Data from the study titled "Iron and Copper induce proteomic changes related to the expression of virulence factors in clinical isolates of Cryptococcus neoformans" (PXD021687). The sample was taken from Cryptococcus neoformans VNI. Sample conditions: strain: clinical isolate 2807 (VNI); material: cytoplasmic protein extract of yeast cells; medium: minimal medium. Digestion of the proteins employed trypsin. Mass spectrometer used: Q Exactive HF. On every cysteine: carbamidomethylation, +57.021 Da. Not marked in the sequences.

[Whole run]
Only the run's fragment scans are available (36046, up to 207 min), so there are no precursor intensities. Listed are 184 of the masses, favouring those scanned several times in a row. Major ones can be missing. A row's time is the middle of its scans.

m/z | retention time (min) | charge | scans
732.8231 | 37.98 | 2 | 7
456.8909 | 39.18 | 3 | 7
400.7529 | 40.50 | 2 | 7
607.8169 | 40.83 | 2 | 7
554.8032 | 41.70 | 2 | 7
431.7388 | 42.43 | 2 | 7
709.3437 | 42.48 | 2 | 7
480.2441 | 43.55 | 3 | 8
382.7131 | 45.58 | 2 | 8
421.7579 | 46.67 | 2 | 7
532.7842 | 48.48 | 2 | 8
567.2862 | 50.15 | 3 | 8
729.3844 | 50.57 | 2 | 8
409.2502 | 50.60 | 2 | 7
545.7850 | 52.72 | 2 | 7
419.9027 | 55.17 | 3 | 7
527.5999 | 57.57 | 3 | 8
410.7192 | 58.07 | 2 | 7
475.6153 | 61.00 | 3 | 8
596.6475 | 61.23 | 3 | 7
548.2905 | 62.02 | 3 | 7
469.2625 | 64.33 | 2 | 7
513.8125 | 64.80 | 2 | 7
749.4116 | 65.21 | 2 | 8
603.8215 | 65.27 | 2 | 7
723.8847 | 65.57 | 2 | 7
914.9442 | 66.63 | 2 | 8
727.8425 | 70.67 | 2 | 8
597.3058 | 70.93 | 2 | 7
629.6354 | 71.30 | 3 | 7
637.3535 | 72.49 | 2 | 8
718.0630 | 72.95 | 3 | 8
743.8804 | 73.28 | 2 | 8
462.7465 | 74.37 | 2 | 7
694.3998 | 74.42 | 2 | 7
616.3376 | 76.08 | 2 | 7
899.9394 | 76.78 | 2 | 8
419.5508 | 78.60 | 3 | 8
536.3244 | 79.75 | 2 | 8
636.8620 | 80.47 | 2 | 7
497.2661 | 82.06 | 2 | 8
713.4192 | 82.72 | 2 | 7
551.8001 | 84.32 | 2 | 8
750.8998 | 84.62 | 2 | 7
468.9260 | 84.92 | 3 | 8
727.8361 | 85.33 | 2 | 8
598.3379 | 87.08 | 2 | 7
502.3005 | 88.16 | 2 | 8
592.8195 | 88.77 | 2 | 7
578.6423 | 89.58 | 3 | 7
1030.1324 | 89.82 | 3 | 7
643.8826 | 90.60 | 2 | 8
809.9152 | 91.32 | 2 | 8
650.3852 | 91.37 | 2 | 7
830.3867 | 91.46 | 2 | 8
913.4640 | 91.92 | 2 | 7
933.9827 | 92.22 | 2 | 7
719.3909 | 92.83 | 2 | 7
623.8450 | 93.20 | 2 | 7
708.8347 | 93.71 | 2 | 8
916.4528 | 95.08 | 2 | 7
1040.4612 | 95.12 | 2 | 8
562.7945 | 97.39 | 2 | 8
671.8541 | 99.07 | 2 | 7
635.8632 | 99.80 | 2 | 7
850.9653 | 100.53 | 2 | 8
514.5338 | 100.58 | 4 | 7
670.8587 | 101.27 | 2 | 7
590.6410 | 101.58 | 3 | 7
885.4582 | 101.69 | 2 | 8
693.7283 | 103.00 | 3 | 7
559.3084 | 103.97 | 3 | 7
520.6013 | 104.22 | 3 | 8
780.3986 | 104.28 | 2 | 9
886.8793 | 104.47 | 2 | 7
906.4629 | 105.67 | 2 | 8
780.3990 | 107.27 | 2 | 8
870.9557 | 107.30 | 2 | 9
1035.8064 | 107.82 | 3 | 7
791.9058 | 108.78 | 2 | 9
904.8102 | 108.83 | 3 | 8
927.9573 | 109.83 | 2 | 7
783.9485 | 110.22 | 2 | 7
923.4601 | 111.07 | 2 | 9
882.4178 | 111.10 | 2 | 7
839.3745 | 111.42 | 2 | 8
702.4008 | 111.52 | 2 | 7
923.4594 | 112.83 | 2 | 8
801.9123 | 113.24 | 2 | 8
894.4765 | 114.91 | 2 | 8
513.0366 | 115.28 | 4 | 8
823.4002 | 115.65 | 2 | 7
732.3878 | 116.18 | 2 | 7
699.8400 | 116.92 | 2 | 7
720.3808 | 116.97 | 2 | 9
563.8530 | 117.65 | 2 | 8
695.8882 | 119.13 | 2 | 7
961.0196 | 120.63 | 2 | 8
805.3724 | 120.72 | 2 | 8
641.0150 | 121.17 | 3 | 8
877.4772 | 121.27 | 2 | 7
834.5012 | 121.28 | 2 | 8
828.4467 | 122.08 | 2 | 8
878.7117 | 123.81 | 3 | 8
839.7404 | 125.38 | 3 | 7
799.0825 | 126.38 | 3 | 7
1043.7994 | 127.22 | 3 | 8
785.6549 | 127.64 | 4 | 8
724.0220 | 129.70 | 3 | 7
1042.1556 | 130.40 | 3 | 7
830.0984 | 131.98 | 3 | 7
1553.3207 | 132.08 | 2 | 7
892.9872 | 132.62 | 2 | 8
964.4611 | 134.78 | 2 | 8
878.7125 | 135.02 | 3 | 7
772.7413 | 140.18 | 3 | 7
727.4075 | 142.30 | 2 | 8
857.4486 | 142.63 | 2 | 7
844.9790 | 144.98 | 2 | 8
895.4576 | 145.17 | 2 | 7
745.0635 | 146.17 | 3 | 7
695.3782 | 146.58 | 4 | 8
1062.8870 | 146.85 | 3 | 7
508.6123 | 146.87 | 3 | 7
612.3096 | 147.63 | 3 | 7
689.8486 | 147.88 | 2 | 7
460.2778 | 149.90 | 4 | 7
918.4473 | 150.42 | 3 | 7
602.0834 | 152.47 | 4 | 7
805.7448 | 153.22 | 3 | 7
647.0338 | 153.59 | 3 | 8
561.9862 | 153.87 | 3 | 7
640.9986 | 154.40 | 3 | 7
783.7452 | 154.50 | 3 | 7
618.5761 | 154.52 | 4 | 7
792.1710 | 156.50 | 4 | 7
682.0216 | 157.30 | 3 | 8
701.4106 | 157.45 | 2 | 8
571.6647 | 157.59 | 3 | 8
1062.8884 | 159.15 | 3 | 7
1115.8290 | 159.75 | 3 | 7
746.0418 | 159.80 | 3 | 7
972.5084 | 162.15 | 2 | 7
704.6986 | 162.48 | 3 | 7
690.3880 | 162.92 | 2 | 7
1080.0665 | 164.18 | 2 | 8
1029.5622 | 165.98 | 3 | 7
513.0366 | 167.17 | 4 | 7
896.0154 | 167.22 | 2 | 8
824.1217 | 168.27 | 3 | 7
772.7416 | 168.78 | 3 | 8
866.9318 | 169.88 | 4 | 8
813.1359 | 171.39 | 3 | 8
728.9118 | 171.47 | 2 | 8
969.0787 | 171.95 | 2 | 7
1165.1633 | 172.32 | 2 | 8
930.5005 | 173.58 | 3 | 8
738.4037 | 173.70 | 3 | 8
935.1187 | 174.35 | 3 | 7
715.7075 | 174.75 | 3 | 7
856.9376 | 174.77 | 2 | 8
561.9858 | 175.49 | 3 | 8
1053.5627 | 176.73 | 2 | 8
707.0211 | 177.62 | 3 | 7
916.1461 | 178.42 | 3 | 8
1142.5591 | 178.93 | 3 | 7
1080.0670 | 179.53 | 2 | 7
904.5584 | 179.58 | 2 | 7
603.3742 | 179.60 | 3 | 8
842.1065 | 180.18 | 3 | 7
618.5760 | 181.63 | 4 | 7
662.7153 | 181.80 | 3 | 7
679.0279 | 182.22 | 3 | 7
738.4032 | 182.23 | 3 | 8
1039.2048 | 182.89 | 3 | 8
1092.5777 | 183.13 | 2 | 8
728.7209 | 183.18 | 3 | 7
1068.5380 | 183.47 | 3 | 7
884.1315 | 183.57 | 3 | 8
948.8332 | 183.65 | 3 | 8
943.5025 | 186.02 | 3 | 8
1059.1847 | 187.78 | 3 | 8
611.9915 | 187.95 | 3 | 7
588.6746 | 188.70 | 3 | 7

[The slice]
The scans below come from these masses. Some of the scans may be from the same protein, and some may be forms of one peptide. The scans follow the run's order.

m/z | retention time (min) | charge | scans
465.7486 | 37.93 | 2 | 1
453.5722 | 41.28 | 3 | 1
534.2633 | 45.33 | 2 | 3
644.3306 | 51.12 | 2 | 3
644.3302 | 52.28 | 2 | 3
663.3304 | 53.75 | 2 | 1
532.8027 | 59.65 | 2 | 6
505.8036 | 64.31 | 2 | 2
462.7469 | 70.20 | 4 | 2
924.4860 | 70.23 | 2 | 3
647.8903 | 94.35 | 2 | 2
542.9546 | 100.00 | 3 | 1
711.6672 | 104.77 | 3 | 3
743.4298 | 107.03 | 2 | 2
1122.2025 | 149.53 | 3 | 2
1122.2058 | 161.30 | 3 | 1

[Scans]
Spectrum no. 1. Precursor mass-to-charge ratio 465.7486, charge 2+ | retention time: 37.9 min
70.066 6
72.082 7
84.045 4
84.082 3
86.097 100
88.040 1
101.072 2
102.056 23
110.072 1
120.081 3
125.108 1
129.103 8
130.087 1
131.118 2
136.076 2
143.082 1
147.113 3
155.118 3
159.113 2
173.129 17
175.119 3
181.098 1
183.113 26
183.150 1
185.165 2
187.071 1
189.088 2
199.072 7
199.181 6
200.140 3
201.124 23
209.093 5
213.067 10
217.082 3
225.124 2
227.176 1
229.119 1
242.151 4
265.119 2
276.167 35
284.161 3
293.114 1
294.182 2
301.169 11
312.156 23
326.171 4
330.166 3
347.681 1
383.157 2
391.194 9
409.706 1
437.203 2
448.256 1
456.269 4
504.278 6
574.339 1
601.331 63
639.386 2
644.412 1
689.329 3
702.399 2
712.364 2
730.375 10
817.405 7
What it could be:
#1 LSEPLDTR	near certain
From: YbgI/family dinuclear metal center protein (CNAG_05614, J9W1Z9)
Marked peaks: imm P = 70.07; imm E-H2O = 84.05; imm L/I = 86.10; imm D = 88.04; imm E = 102.06; a2 = 173.13; y1 = 175.12; b2-H2O = 183.11; int. SE-CO = 189.09; int. SE-H2O = 199.07; b2 = 201.12; int. SE = 217.08; int. LD = 229.12; y2 = 276.17; y5 2+ = 301.17; b3-H2O = 312.16; int. PLD = 326.17; b3 = 330.17; y3 = 391.19; y4 = 504.28; y5 = 601.33; y6-H2O = 712.36; y6 = 730.38; y7 = 817.41

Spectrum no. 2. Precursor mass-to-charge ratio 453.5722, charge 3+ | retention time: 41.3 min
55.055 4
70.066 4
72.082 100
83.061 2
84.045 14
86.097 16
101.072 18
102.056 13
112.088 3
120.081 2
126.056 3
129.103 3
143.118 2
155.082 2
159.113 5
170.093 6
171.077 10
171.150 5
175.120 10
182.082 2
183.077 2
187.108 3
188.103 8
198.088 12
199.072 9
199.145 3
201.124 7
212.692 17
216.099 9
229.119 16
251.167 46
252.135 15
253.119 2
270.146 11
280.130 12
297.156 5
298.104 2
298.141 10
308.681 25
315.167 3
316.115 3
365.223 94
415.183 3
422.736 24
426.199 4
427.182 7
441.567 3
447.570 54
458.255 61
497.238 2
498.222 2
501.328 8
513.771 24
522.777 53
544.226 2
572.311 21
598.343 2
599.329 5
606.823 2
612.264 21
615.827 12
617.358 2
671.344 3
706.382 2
What it could be: unidentified

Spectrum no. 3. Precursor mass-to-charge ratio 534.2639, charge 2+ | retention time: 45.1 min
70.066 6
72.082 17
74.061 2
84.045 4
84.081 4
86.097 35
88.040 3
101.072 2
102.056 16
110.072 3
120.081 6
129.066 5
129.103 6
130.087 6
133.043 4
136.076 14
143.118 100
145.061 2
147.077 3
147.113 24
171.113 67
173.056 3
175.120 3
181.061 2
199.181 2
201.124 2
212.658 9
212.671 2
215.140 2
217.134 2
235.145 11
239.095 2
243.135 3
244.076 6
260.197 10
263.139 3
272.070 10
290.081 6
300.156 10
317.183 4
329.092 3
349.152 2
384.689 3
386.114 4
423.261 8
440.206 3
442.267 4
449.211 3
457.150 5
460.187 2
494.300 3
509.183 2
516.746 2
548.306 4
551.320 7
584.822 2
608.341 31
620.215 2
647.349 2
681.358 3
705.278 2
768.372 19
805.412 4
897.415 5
What it could be:
#1 GLECGGAYIK	near certain
From: Calnexin (CNE1, J9VLH0)
Marked peaks: imm E-H2O = 84.05; imm K-NH3 = 84.08; imm L/I = 86.10; int. GA-CO = 101.07; imm E = 102.06; int. GA = 129.07; y1-H2O = 129.10; y1-NH3 = 130.09; imm C(cam) = 133.04; imm Y = 136.08; a2 = 143.12; y1 = 147.11; b2 = 171.11; int. LE-CO = 215.14; int. LE = 243.14; y2 = 260.20; int. EC-H2O = 272.07; int. EC = 290.08; b3 = 300.16; int. GGAY = 349.15; y7 2+ = 384.69; y3 = 423.26; y8-H2O 2+ = 440.21; y8 2+ = 449.21; b4 = 460.19; y4 = 494.30; y5 = 551.32; y6 = 608.34; y7 = 768.37; y8 = 897.42

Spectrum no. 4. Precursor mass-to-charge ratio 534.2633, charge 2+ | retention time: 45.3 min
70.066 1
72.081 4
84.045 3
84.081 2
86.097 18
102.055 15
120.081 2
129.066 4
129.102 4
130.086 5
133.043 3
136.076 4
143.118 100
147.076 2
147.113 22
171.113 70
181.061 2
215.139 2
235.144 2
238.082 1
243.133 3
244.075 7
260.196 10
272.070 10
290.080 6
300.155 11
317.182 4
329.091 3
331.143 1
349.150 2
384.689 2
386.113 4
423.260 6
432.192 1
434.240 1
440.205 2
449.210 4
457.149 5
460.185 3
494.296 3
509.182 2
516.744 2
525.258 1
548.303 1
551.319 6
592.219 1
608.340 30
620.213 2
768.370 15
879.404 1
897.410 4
Same precursor as scan 3 and at about the same time. Shared peaks include that scan's y3, y4, y5, y6, y7, y7 2+, y8 and y8 2+.
What it could be:
#1 GLECGGAYIK	near certain
From: Calnexin (CNE1, J9VLH0)
Marked peaks: imm E-H2O = 84.05; imm K-NH3 = 84.08; imm L/I = 86.10; imm E = 102.06; int. GA = 129.07; y1-H2O = 129.10; y1-NH3 = 130.09; imm C(cam) = 133.04; imm Y = 136.08; a2 = 143.12; y1 = 147.11; b2 = 171.11; int. LE-CO = 215.14; int. LE = 243.13; y2 = 260.20; int. EC-H2O = 272.07; int. EC = 290.08; b3 = 300.16; int. GGAY = 349.15; y7 2+ = 384.69; y3 = 423.26; a4 = 432.19; y8-H2O 2+ = 440.21; y8 2+ = 449.21; b4 = 460.19; y4 = 494.30; precursor-H2O 2+ = 525.26; y5 = 551.32; y6 = 608.34; y7 = 768.37; y8-H2O = 879.40; y8 = 897.41

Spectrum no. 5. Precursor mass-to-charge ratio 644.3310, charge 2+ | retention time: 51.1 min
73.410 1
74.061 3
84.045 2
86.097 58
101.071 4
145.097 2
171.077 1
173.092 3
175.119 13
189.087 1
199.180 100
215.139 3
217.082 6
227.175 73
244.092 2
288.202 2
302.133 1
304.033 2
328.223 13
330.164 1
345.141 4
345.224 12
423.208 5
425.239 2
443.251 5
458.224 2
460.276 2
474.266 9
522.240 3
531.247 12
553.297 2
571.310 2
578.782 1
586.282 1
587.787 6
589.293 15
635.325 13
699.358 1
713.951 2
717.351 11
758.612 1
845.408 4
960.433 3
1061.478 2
What it could be:
#1 LLTDQQDEGLR	near certain
From: Calnexin (CNE1, J9VLH0)
Marked peaks: imm T = 74.06; imm E-H2O = 84.05; imm L/I = 86.10; imm Q = 101.07; y1 = 175.12; int. TD-CO = 189.09; a2 = 199.18; int. LT = 215.14; int. TD = 217.08; b2 = 227.18; int. DQ = 244.09; y2 = 288.20; b3 = 328.22; int. LTD = 330.16; int. TDQ = 345.14; y3 = 345.22; y7 2+ = 423.21; b4-H2O = 425.24; b4 = 443.25; int. LTDQ = 458.22; y4 = 474.27; y9-H2O 2+ = 522.24; y9 2+ = 531.25; b5-H2O = 553.30; b5 = 571.31; y10-H2O 2+ = 578.78; y10 2+ = 587.79; y5 = 589.29; precursor-H2O 2+ = 635.33; y6 = 717.35; y7 = 845.41; y8 = 960.43; y9 = 1061.48

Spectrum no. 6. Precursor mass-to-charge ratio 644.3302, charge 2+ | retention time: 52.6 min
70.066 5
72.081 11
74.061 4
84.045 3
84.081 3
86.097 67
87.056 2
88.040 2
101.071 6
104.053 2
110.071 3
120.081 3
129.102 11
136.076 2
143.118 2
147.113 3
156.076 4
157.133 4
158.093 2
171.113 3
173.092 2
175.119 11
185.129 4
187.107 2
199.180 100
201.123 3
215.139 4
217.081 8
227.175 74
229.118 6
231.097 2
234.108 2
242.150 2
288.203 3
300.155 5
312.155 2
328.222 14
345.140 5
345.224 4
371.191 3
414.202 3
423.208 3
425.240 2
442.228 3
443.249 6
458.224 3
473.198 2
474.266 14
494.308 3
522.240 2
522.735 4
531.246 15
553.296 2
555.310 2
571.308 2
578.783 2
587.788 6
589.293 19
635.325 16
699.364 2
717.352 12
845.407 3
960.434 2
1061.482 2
Same precursor as scan 5. Recurring here: scan 5's y5, y6, y7, y7 2+, y8, y9, y9 2+ and y10 2+.
What it could be:
#1 LLTDQQDEGLR	near certain
From: Calnexin (CNE1, J9VLH0)
Marked peaks: imm T = 74.06; imm E-H2O = 84.05; imm L/I = 86.10; imm D = 88.04; imm Q = 101.07; int. GL-CO = 143.12; y1-NH3 = 158.09; int. GL = 171.11; y1 = 175.12; a2 = 199.18; int. LT = 215.14; int. TD = 217.08; b2 = 227.18; y2 = 288.20; int. EGL = 300.16; b3 = 328.22; int. TDQ = 345.14; y3 = 345.22; y7-H2O 2+ = 414.20; y7 2+ = 423.21; b4-H2O = 425.24; b4 = 443.25; int. LTDQ = 458.22; int. TDQQ = 473.20; y4 = 474.27; y9-H2O 2+ = 522.24; y9-NH3 2+ = 522.74; y9 2+ = 531.25; b5-H2O = 553.30; b5 = 571.31; y10-H2O 2+ = 578.78; y10 2+ = 587.79; y5 = 589.29; precursor-H2O 2+ = 635.33; b6 = 699.36; y6 = 717.35; y7 = 845.41; y8 = 960.43; y9 = 1061.48

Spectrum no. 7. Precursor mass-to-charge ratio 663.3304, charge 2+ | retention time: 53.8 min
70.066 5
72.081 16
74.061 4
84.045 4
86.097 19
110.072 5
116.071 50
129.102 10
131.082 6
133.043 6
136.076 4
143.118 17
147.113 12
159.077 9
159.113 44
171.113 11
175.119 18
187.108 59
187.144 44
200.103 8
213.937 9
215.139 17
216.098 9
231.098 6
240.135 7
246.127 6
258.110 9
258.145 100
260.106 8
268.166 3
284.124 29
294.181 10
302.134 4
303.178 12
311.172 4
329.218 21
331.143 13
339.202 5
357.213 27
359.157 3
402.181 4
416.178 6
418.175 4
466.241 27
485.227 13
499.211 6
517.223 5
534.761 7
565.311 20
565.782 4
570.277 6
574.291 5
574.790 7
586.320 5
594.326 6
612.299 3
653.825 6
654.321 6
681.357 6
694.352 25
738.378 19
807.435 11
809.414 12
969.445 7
What it could be:
#1 SVAVCAGSGGSVFK	near certain
From: YbgI/family dinuclear metal center protein (CNAG_05614, J9W1Z9)
Marked peaks: imm V = 72.08; y1-H2O = 129.10; imm C(cam) = 133.04; int. VA-CO = 143.12; y1 = 147.11; a2 = 159.11; int. VA = 171.11; b2 = 187.11; int. AGS = 216.10; b3-H2O = 240.14; b3 = 258.15; int. VC = 260.11; y2 = 294.18; a4 = 329.22; int. AVC = 331.14; b4-H2O = 339.20; b4 = 357.21; int. AVCA = 402.18; y10 2+ = 485.23; y11 2+ = 534.76; y12 2+ = 570.28; y6 = 594.33; precursor-H2O 2+ = 654.32; y7 = 681.36; y8 = 738.38; y9 = 809.41; y10 = 969.45
Another precursor seems to contribute: SVGGDTLYEAVGR (2+, m/z 662.33): y1 = 175.12; b5 = 416.18; b6 = 517.22; y6 = 694.35; y7 = 807.44

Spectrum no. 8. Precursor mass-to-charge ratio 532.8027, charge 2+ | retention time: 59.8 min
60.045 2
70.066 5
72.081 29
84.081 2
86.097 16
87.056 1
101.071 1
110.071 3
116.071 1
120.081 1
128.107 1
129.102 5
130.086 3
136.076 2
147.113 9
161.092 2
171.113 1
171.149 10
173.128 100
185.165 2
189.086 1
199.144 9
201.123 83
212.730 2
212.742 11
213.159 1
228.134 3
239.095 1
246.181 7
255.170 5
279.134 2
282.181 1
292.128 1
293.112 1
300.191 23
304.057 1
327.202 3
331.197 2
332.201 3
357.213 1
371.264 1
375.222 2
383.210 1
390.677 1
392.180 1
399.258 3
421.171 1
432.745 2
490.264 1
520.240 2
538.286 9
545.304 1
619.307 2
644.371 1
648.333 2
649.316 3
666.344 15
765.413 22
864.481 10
What it could be:
#1 SLVVQYEVK	near certain
From: Calnexin (CNE1, J9VLH0)
Marked peaks: a1 = 60.05; imm V = 72.08; imm K-NH3 = 84.08; imm L/I = 86.10; imm Q = 101.07; y1-H2O = 129.10; y1-NH3 = 130.09; imm Y = 136.08; y1 = 147.11; int. VV-CO = 171.15; a2 = 173.13; int. LV-CO = 185.17; int. VV = 199.14; b2 = 201.12; int. LV = 213.16; int. VQ = 228.13; y2 = 246.18; b3-H2O = 282.18; int. QY = 292.13; int. YE = 293.11; b3 = 300.19; int. VVQ = 327.20; y3-H2O = 357.21; a4 = 371.26; y3 = 375.22; y6 2+ = 383.21; int. YEV = 392.18; b4 = 399.26; int. QYE = 421.17; y7 2+ = 432.75; int. VVQY = 490.26; int. VQYE = 520.24; y4 = 538.29; y5-H2O = 648.33; y5-NH3 = 649.32; y5 = 666.34; y6 = 765.41; y7 = 864.48

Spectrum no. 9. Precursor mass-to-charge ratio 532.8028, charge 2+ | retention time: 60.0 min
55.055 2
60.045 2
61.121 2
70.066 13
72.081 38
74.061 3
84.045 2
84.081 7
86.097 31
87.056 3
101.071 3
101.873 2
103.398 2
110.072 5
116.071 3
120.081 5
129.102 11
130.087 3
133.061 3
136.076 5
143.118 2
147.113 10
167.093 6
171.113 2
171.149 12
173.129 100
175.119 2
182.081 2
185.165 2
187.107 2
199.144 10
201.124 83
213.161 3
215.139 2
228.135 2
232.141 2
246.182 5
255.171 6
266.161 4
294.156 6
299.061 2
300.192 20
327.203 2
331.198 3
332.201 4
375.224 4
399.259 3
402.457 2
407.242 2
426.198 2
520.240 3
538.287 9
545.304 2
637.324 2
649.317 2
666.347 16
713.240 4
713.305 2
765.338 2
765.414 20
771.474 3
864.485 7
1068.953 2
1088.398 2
The same precursor as scan 8 and at about the same time. Recurring here: scan 8's b4, y1, y2, y3, y4, y5, y6 and y7.
What it could be:
#1 SLVVQYEVK	near certain
From: Calnexin (CNE1, J9VLH0)
Marked peaks: a1 = 60.05; imm V = 72.08; imm E-H2O = 84.05; imm K-NH3 = 84.08; imm L/I = 86.10; imm Q = 101.07; y1-H2O = 129.10; y1-NH3 = 130.09; imm Y = 136.08; y1 = 147.11; int. VV-CO = 171.15; a2 = 173.13; int. LV-CO = 185.17; int. VV = 199.14; b2 = 201.12; int. LV = 213.16; int. VQ = 228.14; y2 = 246.18; b3 = 300.19; int. VVQ = 327.20; y3 = 375.22; b4 = 399.26; int. VQYE = 520.24; y4 = 538.29; y5-NH3 = 649.32; y5 = 666.35; y6 = 765.41; y7 = 864.49

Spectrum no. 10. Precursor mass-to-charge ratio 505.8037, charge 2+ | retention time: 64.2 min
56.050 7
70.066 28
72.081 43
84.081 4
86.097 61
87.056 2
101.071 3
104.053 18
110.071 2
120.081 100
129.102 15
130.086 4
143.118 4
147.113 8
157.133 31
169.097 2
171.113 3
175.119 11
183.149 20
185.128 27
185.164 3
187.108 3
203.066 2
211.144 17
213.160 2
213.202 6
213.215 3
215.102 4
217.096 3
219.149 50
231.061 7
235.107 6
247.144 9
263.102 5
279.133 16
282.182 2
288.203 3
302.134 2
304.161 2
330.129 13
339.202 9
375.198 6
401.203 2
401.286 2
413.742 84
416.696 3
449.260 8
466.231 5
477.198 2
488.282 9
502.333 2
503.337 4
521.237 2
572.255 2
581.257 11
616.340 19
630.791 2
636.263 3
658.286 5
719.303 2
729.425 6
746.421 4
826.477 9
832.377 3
What it could be:
#1 IAPLQLAER	near certain
From: YbgI/family dinuclear metal center protein (CNAG_05614, J9W1Z9)
Marked peaks: imm P = 70.07; imm L/I = 86.10; imm Q = 101.07; a2 = 157.13; int. AP = 169.10; y1 = 175.12; int. PL-CO = 183.15; b2 = 185.13; int. PL = 211.14; b3 = 282.18; y2 = 304.16; int. PLQ = 339.20; y3 = 375.20; y7 2+ = 413.74; y8 2+ = 449.26; y4 = 488.28; y5 = 616.34; y6 = 729.43; y7 = 826.48

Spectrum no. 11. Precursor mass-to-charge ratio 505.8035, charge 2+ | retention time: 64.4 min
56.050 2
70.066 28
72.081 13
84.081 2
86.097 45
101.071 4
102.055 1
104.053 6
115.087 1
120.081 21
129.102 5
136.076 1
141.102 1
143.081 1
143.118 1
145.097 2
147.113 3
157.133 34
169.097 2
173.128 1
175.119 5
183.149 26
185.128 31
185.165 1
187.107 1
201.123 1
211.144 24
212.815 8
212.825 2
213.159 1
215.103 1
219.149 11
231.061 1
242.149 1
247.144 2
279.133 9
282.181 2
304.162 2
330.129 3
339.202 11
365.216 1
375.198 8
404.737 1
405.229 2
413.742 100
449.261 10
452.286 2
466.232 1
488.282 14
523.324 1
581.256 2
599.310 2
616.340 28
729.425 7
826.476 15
Same precursor as scan 10 and at about the same time. Shared peaks include scan 10's y2, y3, y4, y5, y6, y7, y7 2+ and y8 2+.
What it could be:
#1 IAPLQLAER	near certain
From: YbgI/family dinuclear metal center protein (CNAG_05614, J9W1Z9)
Marked peaks: imm P = 70.07; imm L/I = 86.10; imm Q = 101.07; imm E = 102.06; int. AP-CO = 141.10; a2 = 157.13; int. AP = 169.10; y1 = 175.12; int. PL-CO = 183.15; b2 = 185.13; int. PL = 211.14; int. LQ = 242.15; b3 = 282.18; y2 = 304.16; int. PLQ = 339.20; y6 2+ = 365.22; y3 = 375.20; y7-H2O 2+ = 404.74; y7-NH3 2+ = 405.23; y7 2+ = 413.74; y8 2+ = 449.26; int. PLQL = 452.29; y4 = 488.28; b5 = 523.32; y5-NH3 = 599.31; y5 = 616.34; y6 = 729.43; y7 = 826.48

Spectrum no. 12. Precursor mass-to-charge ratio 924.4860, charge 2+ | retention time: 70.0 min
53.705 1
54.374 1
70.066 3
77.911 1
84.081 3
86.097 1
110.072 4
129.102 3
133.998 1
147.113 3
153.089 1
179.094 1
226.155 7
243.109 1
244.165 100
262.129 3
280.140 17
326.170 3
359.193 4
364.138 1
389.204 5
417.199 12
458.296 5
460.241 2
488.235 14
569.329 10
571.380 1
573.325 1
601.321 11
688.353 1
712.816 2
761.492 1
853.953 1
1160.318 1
What it could be:
#1 AAHHAISTLFTEPIDPK	near certain
From: Calnexin (CNE1, J9VLH0)
Marked peaks: imm P = 70.07; imm K-NH3 = 84.08; imm L/I = 86.10; imm H = 110.07; y1-H2O = 129.10; y1 = 147.11; y2-H2O = 226.16; y2 = 244.17; b3-H2O = 262.13; b3 = 280.14; int. PID = 326.17; y3 = 359.19; a4 = 389.20; b4 = 417.20; a5 = 460.24; b5 = 488.24; y5 = 569.33; a6 = 573.33; b6 = 601.32; b7 = 688.35

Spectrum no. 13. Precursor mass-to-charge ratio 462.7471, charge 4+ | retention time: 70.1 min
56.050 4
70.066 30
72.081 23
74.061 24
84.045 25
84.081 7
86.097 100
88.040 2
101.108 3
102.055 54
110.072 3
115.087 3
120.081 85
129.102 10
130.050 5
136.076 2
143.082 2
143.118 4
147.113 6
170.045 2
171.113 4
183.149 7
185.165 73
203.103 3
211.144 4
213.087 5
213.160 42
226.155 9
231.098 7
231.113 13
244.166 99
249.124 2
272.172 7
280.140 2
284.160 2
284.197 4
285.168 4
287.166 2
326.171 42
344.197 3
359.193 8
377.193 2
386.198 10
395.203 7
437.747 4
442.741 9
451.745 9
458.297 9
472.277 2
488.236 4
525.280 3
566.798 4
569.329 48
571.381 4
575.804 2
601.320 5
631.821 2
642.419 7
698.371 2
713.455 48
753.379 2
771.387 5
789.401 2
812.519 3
Same neutral mass as scan 12, at another charge and at about the same time. Shared peaks include that scan's b3, b5, b6, y1, y2, y3 and y5.
What it could be:
#1 AAHHAISTLFTEPIDPK	near certain
From: Calnexin (CNE1, J9VLH0)
Marked peaks: imm P = 70.07; y1 2+ = 74.06; imm E-H2O = 84.05; imm K-NH3 = 84.08; imm L/I = 86.10; imm D = 88.04; imm K = 101.11; imm E = 102.06; imm H = 110.07; a2 = 115.09; imm F = 120.08; y1-H2O = 129.10; b2 = 143.08; y1 = 147.11; int. PI-CO = 183.15; int. TE-CO = 203.10; int. PI = 211.14; int. DP = 213.09; y2-H2O = 226.16; int. TE = 231.10; int. FT-H2O = 231.11; y2 = 244.17; int. FT = 249.12; b3 = 280.14; y5 2+ = 285.17; int. PID = 326.17; y3 = 359.19; b8-H2O 2+ = 386.20; b8 2+ = 395.20; b9-H2O 2+ = 442.74; b9 2+ = 451.75; y4 = 472.28; b5 = 488.24; b10 2+ = 525.28; b11-H2O 2+ = 566.80; y5 = 569.33; b11 2+ = 575.80; b6 = 601.32; y6 = 698.37; b8-H2O = 771.39; b8 = 789.40

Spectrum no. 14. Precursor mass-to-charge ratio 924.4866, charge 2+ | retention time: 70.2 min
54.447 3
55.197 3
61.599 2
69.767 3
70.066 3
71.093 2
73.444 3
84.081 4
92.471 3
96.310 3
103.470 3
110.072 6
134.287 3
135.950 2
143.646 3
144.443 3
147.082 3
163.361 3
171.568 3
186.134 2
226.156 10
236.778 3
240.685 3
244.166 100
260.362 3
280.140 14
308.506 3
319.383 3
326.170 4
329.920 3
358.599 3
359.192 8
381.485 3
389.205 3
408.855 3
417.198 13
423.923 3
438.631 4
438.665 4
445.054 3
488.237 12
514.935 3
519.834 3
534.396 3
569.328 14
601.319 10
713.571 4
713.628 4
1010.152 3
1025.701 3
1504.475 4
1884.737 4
The same neutral mass as scan 13, at another charge and at about the same time. The peaks in common include that scan's b3, b5, b6, y2, y3 and y5.
What it could be:
#1 AAHHAISTLFTEPIDPK	very likely
From: Calnexin (CNE1, J9VLH0)
Marked peaks: imm P = 70.07; imm K-NH3 = 84.08; imm H = 110.07; y2-H2O = 226.16; y2 = 244.17; b3 = 280.14; int. PID = 326.17; y3 = 359.19; a4 = 389.21; b4 = 417.20; b5 = 488.24; y5 = 569.33; b6 = 601.32

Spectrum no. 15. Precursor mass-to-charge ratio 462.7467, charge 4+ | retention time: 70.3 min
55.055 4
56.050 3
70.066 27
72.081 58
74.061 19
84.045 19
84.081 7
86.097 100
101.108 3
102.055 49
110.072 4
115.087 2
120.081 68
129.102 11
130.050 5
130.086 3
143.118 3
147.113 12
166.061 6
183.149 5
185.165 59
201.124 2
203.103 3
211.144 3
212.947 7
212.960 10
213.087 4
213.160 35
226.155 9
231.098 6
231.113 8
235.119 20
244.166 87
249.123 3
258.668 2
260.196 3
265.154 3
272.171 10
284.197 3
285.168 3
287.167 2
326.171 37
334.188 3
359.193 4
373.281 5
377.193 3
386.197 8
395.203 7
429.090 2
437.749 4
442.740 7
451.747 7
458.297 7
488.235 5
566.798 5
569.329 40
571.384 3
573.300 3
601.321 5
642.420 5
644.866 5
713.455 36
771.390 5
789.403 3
Same neutral mass as scan 12, in a different charge state and at about the same time. Recurring here: that scan's b5, b6, y1, y2, y3 and y5.
What it could be:
#1 AAHHAISTLFTEPIDPK	near certain
From: Calnexin (CNE1, J9VLH0)
Marked peaks: imm P = 70.07; y1 2+ = 74.06; imm E-H2O = 84.05; imm K-NH3 = 84.08; imm L/I = 86.10; imm K = 101.11; imm E = 102.06; imm H = 110.07; a2 = 115.09; imm F = 120.08; y1-H2O = 129.10; y1-NH3 = 130.09; y1 = 147.11; int. PI-CO = 183.15; int. IS = 201.12; int. TE-CO = 203.10; int. PI = 211.14; int. DP = 213.09; y2-H2O = 226.16; int. TE = 231.10; int. FT-H2O = 231.11; y2 = 244.17; int. FT = 249.12; y5 2+ = 285.17; int. PID = 326.17; y3 = 359.19; b8-H2O 2+ = 386.20; b8 2+ = 395.20; b9-H2O 2+ = 442.74; b9 2+ = 451.75; b5 = 488.24; b11-H2O 2+ = 566.80; y5 = 569.33; b6 = 601.32; b8-H2O = 771.39; b8 = 789.40

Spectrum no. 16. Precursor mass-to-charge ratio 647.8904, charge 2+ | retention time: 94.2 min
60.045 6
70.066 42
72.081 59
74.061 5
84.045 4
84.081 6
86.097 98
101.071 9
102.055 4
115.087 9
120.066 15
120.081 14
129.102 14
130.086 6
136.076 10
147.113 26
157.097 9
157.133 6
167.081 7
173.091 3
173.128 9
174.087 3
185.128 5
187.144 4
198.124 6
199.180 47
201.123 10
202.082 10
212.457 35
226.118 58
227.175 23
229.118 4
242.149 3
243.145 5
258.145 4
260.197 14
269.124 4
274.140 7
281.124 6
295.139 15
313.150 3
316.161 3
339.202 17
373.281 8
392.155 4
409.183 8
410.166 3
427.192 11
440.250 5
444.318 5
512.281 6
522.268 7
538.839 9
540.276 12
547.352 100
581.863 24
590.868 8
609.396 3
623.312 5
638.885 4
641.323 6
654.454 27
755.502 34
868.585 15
What it could be:
#1 GGSPQITPLALIK	near certain
From: YbgI/family dinuclear metal center protein (CNAG_05614, J9W1Z9)
Marked peaks: imm S = 60.05; imm P = 70.07; imm T = 74.06; imm Q-NH3 = 84.05; imm K-NH3 = 84.08; imm L/I = 86.10; imm Q = 101.07; y1-H2O = 129.10; y1-NH3 = 130.09; y1 = 147.11; int. LA-CO = 157.13; a3 = 174.09; int. LA = 185.13; int. PQ-CO = 198.12; int. LI-CO = 199.18; b3 = 202.08; int. PQ = 226.12; int. LI = 227.18; int. QI = 242.15; y2 = 260.20; b4-H2O = 281.12; int. SPQ-H2O = 295.14; int. SPQ = 313.15; int. PQI = 339.20; y3 = 373.28; b5-H2O = 409.18; b5-NH3 = 410.17; b5 = 427.19; int. PQIT = 440.25; y4 = 444.32; a6 = 512.28; b6-H2O = 522.27; y10-NH3 2+ = 538.84; b6 = 540.28; y10 2+ = 547.35; y11-H2O 2+ = 581.86; y11 2+ = 590.87; b7-H2O = 623.31; precursor-H2O 2+ = 638.89; b7 = 641.32; y6 = 654.45; y7 = 755.50; y8 = 868.59

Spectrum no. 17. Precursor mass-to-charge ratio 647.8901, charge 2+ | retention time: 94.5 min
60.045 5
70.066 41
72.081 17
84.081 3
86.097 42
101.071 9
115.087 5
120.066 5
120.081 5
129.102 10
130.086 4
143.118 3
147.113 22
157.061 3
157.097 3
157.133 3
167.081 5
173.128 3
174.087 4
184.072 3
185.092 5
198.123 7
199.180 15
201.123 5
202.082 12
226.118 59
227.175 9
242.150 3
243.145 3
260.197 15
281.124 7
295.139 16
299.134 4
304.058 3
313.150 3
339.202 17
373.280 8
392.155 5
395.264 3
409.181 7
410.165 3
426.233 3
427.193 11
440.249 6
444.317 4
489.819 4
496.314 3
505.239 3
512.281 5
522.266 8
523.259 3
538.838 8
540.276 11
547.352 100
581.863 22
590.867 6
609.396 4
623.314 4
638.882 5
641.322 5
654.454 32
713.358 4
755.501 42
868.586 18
Same precursor as scan 16 and at about the same time. The peaks in common include that scan's y2, y3, y4, y6, y7, y8, y10 2+ and y11 2+.
What it could be:
#1 GGSPQITPLALIK	near certain
From: YbgI/family dinuclear metal center protein (CNAG_05614, J9W1Z9)
Marked peaks: imm S = 60.05; imm P = 70.07; imm K-NH3 = 84.08; imm L/I = 86.10; imm Q = 101.07; y1-H2O = 129.10; y1-NH3 = 130.09; y1 = 147.11; int. SP-CO = 157.10; int. SP-H2O = 167.08; a3 = 174.09; b3-H2O = 184.07; int. SP = 185.09; int. PQ-CO = 198.12; int. LI-CO = 199.18; b3 = 202.08; int. PQ = 226.12; int. LI = 227.18; int. QI = 242.15; y2 = 260.20; b4-H2O = 281.12; int. SPQ-H2O = 295.14; b4 = 299.13; int. SPQ = 313.15; int. PQI = 339.20; y3 = 373.28; int. PLAL = 395.26; b5-H2O = 409.18; b5-NH3 = 410.17; int. SPQI = 426.23; b5 = 427.19; int. PQIT = 440.25; y4 = 444.32; y9-H2O 2+ = 489.82; a6 = 512.28; b6-H2O = 522.27; y10-NH3 2+ = 538.84; b6 = 540.28; y10 2+ = 547.35; y11-H2O 2+ = 581.86; y11 2+ = 590.87; b7-H2O = 623.31; precursor-H2O 2+ = 638.88; b7 = 641.32; y6 = 654.45; y7 = 755.50; y8 = 868.59

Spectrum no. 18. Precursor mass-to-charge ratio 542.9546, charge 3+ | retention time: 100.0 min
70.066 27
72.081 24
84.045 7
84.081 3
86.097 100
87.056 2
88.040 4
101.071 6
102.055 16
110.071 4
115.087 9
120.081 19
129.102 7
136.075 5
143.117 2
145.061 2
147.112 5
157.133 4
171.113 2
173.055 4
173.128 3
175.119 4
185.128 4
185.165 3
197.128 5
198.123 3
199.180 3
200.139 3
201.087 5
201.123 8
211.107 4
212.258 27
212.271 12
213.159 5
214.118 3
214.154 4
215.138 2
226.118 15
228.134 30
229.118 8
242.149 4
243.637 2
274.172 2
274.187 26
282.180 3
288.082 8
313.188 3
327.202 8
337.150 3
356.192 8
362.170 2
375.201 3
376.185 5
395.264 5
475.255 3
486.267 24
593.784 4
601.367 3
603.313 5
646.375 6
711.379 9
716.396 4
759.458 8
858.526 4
What it could be:
#1 LDFVQLAEPQPDVR	near certain
From: YbgI/family dinuclear metal center protein (CNAG_05614, J9W1Z9)
Marked peaks: imm P = 70.07; imm V = 72.08; imm E-H2O = 84.05; imm L/I = 86.10; imm D = 88.04; imm Q = 101.07; imm E = 102.06; imm F = 120.08; int. LA-CO = 157.13; y1 = 175.12; int. LA = 185.13; int. PQ-CO = 198.12; int. VQ-CO = 200.14; int. AE = 201.09; a2 = 201.12; b2-H2O = 211.11; int. QL-CO = 214.15; int. PQ = 226.12; int. VQ = 228.13; b2 = 229.12; int. QL = 242.15; y4 2+ = 243.64; y2 = 274.19; int. QLA = 313.19; y6 2+ = 356.19; int. DFV = 362.17; int. FVQ = 375.20; b3 = 376.19; b4 = 475.26; y4 = 486.27; b5 = 603.31; y6 = 711.38; b6 = 716.40

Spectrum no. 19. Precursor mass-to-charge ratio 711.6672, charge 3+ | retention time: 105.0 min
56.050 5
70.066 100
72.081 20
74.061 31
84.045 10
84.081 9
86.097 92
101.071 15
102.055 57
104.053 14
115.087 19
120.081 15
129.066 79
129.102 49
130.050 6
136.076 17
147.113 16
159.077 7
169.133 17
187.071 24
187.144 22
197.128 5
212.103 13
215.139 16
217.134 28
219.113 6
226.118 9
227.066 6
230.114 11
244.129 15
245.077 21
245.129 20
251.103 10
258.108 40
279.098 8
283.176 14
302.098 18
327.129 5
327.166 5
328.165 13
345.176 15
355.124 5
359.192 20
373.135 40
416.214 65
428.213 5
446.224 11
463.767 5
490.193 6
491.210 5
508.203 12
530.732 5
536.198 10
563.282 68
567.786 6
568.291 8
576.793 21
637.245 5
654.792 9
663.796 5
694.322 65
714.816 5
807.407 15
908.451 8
What it could be:
#1 AGEDYTDKTPFTIMFGPDK	near certain
From: Calnexin (CNE1, J9VLH0)
Marked peaks: imm P = 70.07; y1 2+ = 74.06; imm E-H2O = 84.05; imm K-NH3 = 84.08; imm L/I = 86.10; a2 = 101.07; imm E = 102.06; imm M = 104.05; imm F = 120.08; b2 = 129.07; y1-H2O = 129.10; imm Y = 136.08; y1 = 147.11; int. GE-CO = 159.08; int. GE = 187.07; int. TI-CO = 187.14; int. TI-H2O = 197.13; int. TI = 215.14; int. PF-CO = 217.13; int. ED-H2O = 227.07; a3 = 230.11; y2-H2O = 244.13; int. ED = 245.08; int. PF = 245.13; int. DY-CO = 251.10; b3 = 258.11; int. DY = 279.10; int. GED = 302.10; int. TDK-H2O = 327.17; int. TDK = 345.18; b4-H2O = 355.12; y3 = 359.19; b4 = 373.14; y4 = 416.21; int. TDKT = 446.22; b9 2+ = 491.21; a5 = 508.20; b10-H2O 2+ = 530.73; b5 = 536.20; y5 = 563.28; y10-H2O 2+ = 567.79; y10-H2O 2+ isotope = 568.29; y10 2+ = 576.79; b6 = 637.25; b12-H2O 2+ = 654.79; b12 2+ = 663.80; y6 = 694.32; y7 = 807.41; y8 = 908.45

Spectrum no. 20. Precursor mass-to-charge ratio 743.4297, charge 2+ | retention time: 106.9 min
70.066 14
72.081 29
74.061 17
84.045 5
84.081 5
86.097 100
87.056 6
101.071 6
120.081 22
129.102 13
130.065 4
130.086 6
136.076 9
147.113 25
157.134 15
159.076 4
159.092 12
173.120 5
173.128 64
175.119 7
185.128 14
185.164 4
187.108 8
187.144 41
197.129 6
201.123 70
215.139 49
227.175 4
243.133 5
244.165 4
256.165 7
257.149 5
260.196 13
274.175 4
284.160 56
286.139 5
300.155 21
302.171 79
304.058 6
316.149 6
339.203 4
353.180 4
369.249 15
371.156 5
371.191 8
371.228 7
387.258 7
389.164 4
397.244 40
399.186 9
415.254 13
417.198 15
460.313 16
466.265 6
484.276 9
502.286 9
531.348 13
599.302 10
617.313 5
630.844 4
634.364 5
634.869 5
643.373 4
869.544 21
What it could be:
#1 SLTLSDPLQASLLK	near certain
From: YbgI/family dinuclear metal center protein (CNAG_05614, J9W1Z9)
Marked peaks: imm P = 70.07; imm T = 74.06; imm Q-NH3 = 84.05; imm K-NH3 = 84.08; imm L/I = 86.10; imm Q = 101.07; y1-H2O = 129.10; y1-NH3 = 130.09; y1 = 147.11; int. AS = 159.08; a2 = 173.13; int. LT-CO = 187.14; int. LT-H2O = 197.13; b2 = 201.12; int. LT = 215.14; int. LL = 227.18; y2 = 260.20; a3 = 274.18; b3-H2O = 284.16; b3 = 302.17; int. LSD = 316.15; int. PLQ = 339.20; a4 = 387.26; b4-H2O = 397.24; b4 = 415.25; int. TLSD = 417.20; y4 = 460.31; b5-H2O = 484.28; b5 = 502.29; y5 = 531.35; b6-H2O = 599.30; b6 = 617.31; y12-H2O 2+ = 634.36; y12-H2O 2+ isotope = 634.87; y12 2+ = 643.37; y8 = 869.54

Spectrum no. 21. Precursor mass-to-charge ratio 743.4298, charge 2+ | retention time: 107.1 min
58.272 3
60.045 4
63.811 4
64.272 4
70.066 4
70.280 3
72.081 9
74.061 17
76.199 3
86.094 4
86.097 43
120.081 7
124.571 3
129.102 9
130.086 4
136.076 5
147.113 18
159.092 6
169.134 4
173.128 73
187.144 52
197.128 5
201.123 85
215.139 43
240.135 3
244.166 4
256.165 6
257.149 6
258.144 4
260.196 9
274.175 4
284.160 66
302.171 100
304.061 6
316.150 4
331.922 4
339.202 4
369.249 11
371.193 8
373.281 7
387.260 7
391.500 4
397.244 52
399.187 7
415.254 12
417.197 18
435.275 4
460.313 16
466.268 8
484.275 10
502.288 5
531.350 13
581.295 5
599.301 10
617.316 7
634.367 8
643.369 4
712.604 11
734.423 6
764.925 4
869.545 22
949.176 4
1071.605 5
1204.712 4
The same precursor as scan 20 and at about the same time. Shared peaks include scan 20's b5, b6, y1, y2, y4, y5, y8 and y12 2+.
What it could be:
#1 SLTLSDPLQASLLK	near certain
From: YbgI/family dinuclear metal center protein (CNAG_05614, J9W1Z9)
Marked peaks: a1 = 60.05; imm P = 70.07; imm T = 74.06; imm L/I = 86.10; y1-H2O = 129.10; y1-NH3 = 130.09; y1 = 147.11; a2 = 173.13; int. LT-CO = 187.14; int. LT-H2O = 197.13; b2 = 201.12; int. LT = 215.14; y2 = 260.20; a3 = 274.18; b3-H2O = 284.16; b3 = 302.17; int. LSD = 316.15; int. PLQ = 339.20; y3 = 373.28; a4 = 387.26; b4-H2O = 397.24; b4 = 415.25; int. TLSD = 417.20; y8 2+ = 435.28; y4 = 460.31; b5-H2O = 484.28; b5 = 502.29; y5 = 531.35; b6-H2O = 599.30; b6 = 617.32; y12-H2O 2+ = 634.37; y12 2+ = 643.37; precursor-H2O 2+ = 734.42; y8 = 869.55; y10 = 1071.61

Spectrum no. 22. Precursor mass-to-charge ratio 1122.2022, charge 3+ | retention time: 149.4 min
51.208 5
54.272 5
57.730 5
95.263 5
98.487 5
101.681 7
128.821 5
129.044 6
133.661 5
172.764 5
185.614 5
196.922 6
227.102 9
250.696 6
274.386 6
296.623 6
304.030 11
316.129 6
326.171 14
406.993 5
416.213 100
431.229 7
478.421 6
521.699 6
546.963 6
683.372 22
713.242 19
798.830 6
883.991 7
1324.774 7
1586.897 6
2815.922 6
What it could be:
#1 QTPVGDEIFSYVGQWEVEEPEVYPGIPGDK	toss-up
From: Calnexin (CNE1, J9VLH0), if the peptide is right
Marked peaks: int. PEV = 326.17; y4 = 416.21; int. YPGI = 431.23; y7 = 683.37

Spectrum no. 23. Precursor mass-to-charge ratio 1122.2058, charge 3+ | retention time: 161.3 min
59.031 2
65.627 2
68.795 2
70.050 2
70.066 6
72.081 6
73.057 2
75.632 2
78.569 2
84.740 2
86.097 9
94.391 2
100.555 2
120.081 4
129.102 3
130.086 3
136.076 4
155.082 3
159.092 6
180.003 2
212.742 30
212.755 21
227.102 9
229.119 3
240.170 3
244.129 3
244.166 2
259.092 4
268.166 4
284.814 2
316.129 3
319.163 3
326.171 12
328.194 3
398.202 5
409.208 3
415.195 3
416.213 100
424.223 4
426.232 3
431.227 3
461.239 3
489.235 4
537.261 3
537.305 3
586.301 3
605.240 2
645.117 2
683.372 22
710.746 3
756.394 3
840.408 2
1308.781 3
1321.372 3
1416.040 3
What it could be:
#1 QTPVGDEIFSYVGQWEVEEPEVYPGIPGDK	toss-up
From: Calnexin (CNE1, J9VLH0), if the peptide is right
Marked peaks: imm P = 70.07; imm V = 72.08; imm L/I = 86.10; imm F = 120.08; y1-H2O = 129.10; y1-NH3 = 130.09; imm Y = 136.08; int. PG = 155.08; imm W = 159.09; int. EP = 227.10; int. EV = 229.12; y2-H2O = 244.13; int. EE = 259.09; int. PGI = 268.17; int. WE = 316.13; y3 = 319.16; int. PEV = 326.17; y4-H2O = 398.20; b4-NH3 = 409.21; int. WEV = 415.20; y4 = 416.21; b4 = 426.23; int. YPGI = 431.23; int. PEVY = 489.24; int. PGIPGD = 537.26; y11 2+ = 586.30; y7 = 683.37; b8 = 840.41

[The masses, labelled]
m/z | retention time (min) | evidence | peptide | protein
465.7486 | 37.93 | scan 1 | LSEPLDTR | YbgI/family dinuclear metal center protein (J9W1Z9)
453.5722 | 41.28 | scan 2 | unlabelled | -
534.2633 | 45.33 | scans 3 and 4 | GLECGGAYIK | CNE1
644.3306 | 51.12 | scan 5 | LLTDQQDEGLR | CNE1
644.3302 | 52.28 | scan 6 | LLTDQQDEGLR | CNE1
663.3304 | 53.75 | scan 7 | SVAVCAGSGGSVFK | YbgI/family dinuclear metal center protein (J9W1Z9)
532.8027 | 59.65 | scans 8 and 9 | SLVVQYEVK | CNE1
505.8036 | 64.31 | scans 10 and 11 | IAPLQLAER | YbgI/family dinuclear metal center protein (J9W1Z9)
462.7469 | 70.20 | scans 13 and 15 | AAHHAISTLFTEPIDPK | CNE1
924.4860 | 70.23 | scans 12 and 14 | AAHHAISTLFTEPIDPK | CNE1
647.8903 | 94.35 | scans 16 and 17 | GGSPQITPLALIK | YbgI/family dinuclear metal center protein (J9W1Z9)
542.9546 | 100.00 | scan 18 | LDFVQLAEPQPDVR | YbgI/family dinuclear metal center protein (J9W1Z9)
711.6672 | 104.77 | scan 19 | AGEDYTDKTPFTIMFGPDK | CNE1
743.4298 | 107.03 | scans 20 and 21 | SLTLSDPLQASLLK | YbgI/family dinuclear metal center protein (J9W1Z9)
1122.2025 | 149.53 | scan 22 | QTPVGDEIFSYVGQWEVEEPEVYPGIPGDK (uncertain) | CNE1, if the peptide is right
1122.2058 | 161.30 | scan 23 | QTPVGDEIFSYVGQWEVEEPEVYPGIPGDK (uncertain) | CNE1, if the peptide is right

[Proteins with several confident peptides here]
- Scans 1, 7, 10, 11, 16, 17, 18, 20 and 21: 6 peptides of YbgI/family dinuclear metal center protein (CNAG_05614, J9W1Z9). These scans cover residues 2-14, 20-28, 85-98, 158-165, 177-190 and 195-208 of its 293 residues.
- Scans 3, 4, 5, 6, 8, 9, 12, 13, 14, 15 and 19: 5 peptides of Calnexin (CNE1, J9VLH0). These scans cover residues 95-111, 114-122 and 126-165 of its 551 residues. Scans 22 and 23 may belong here too.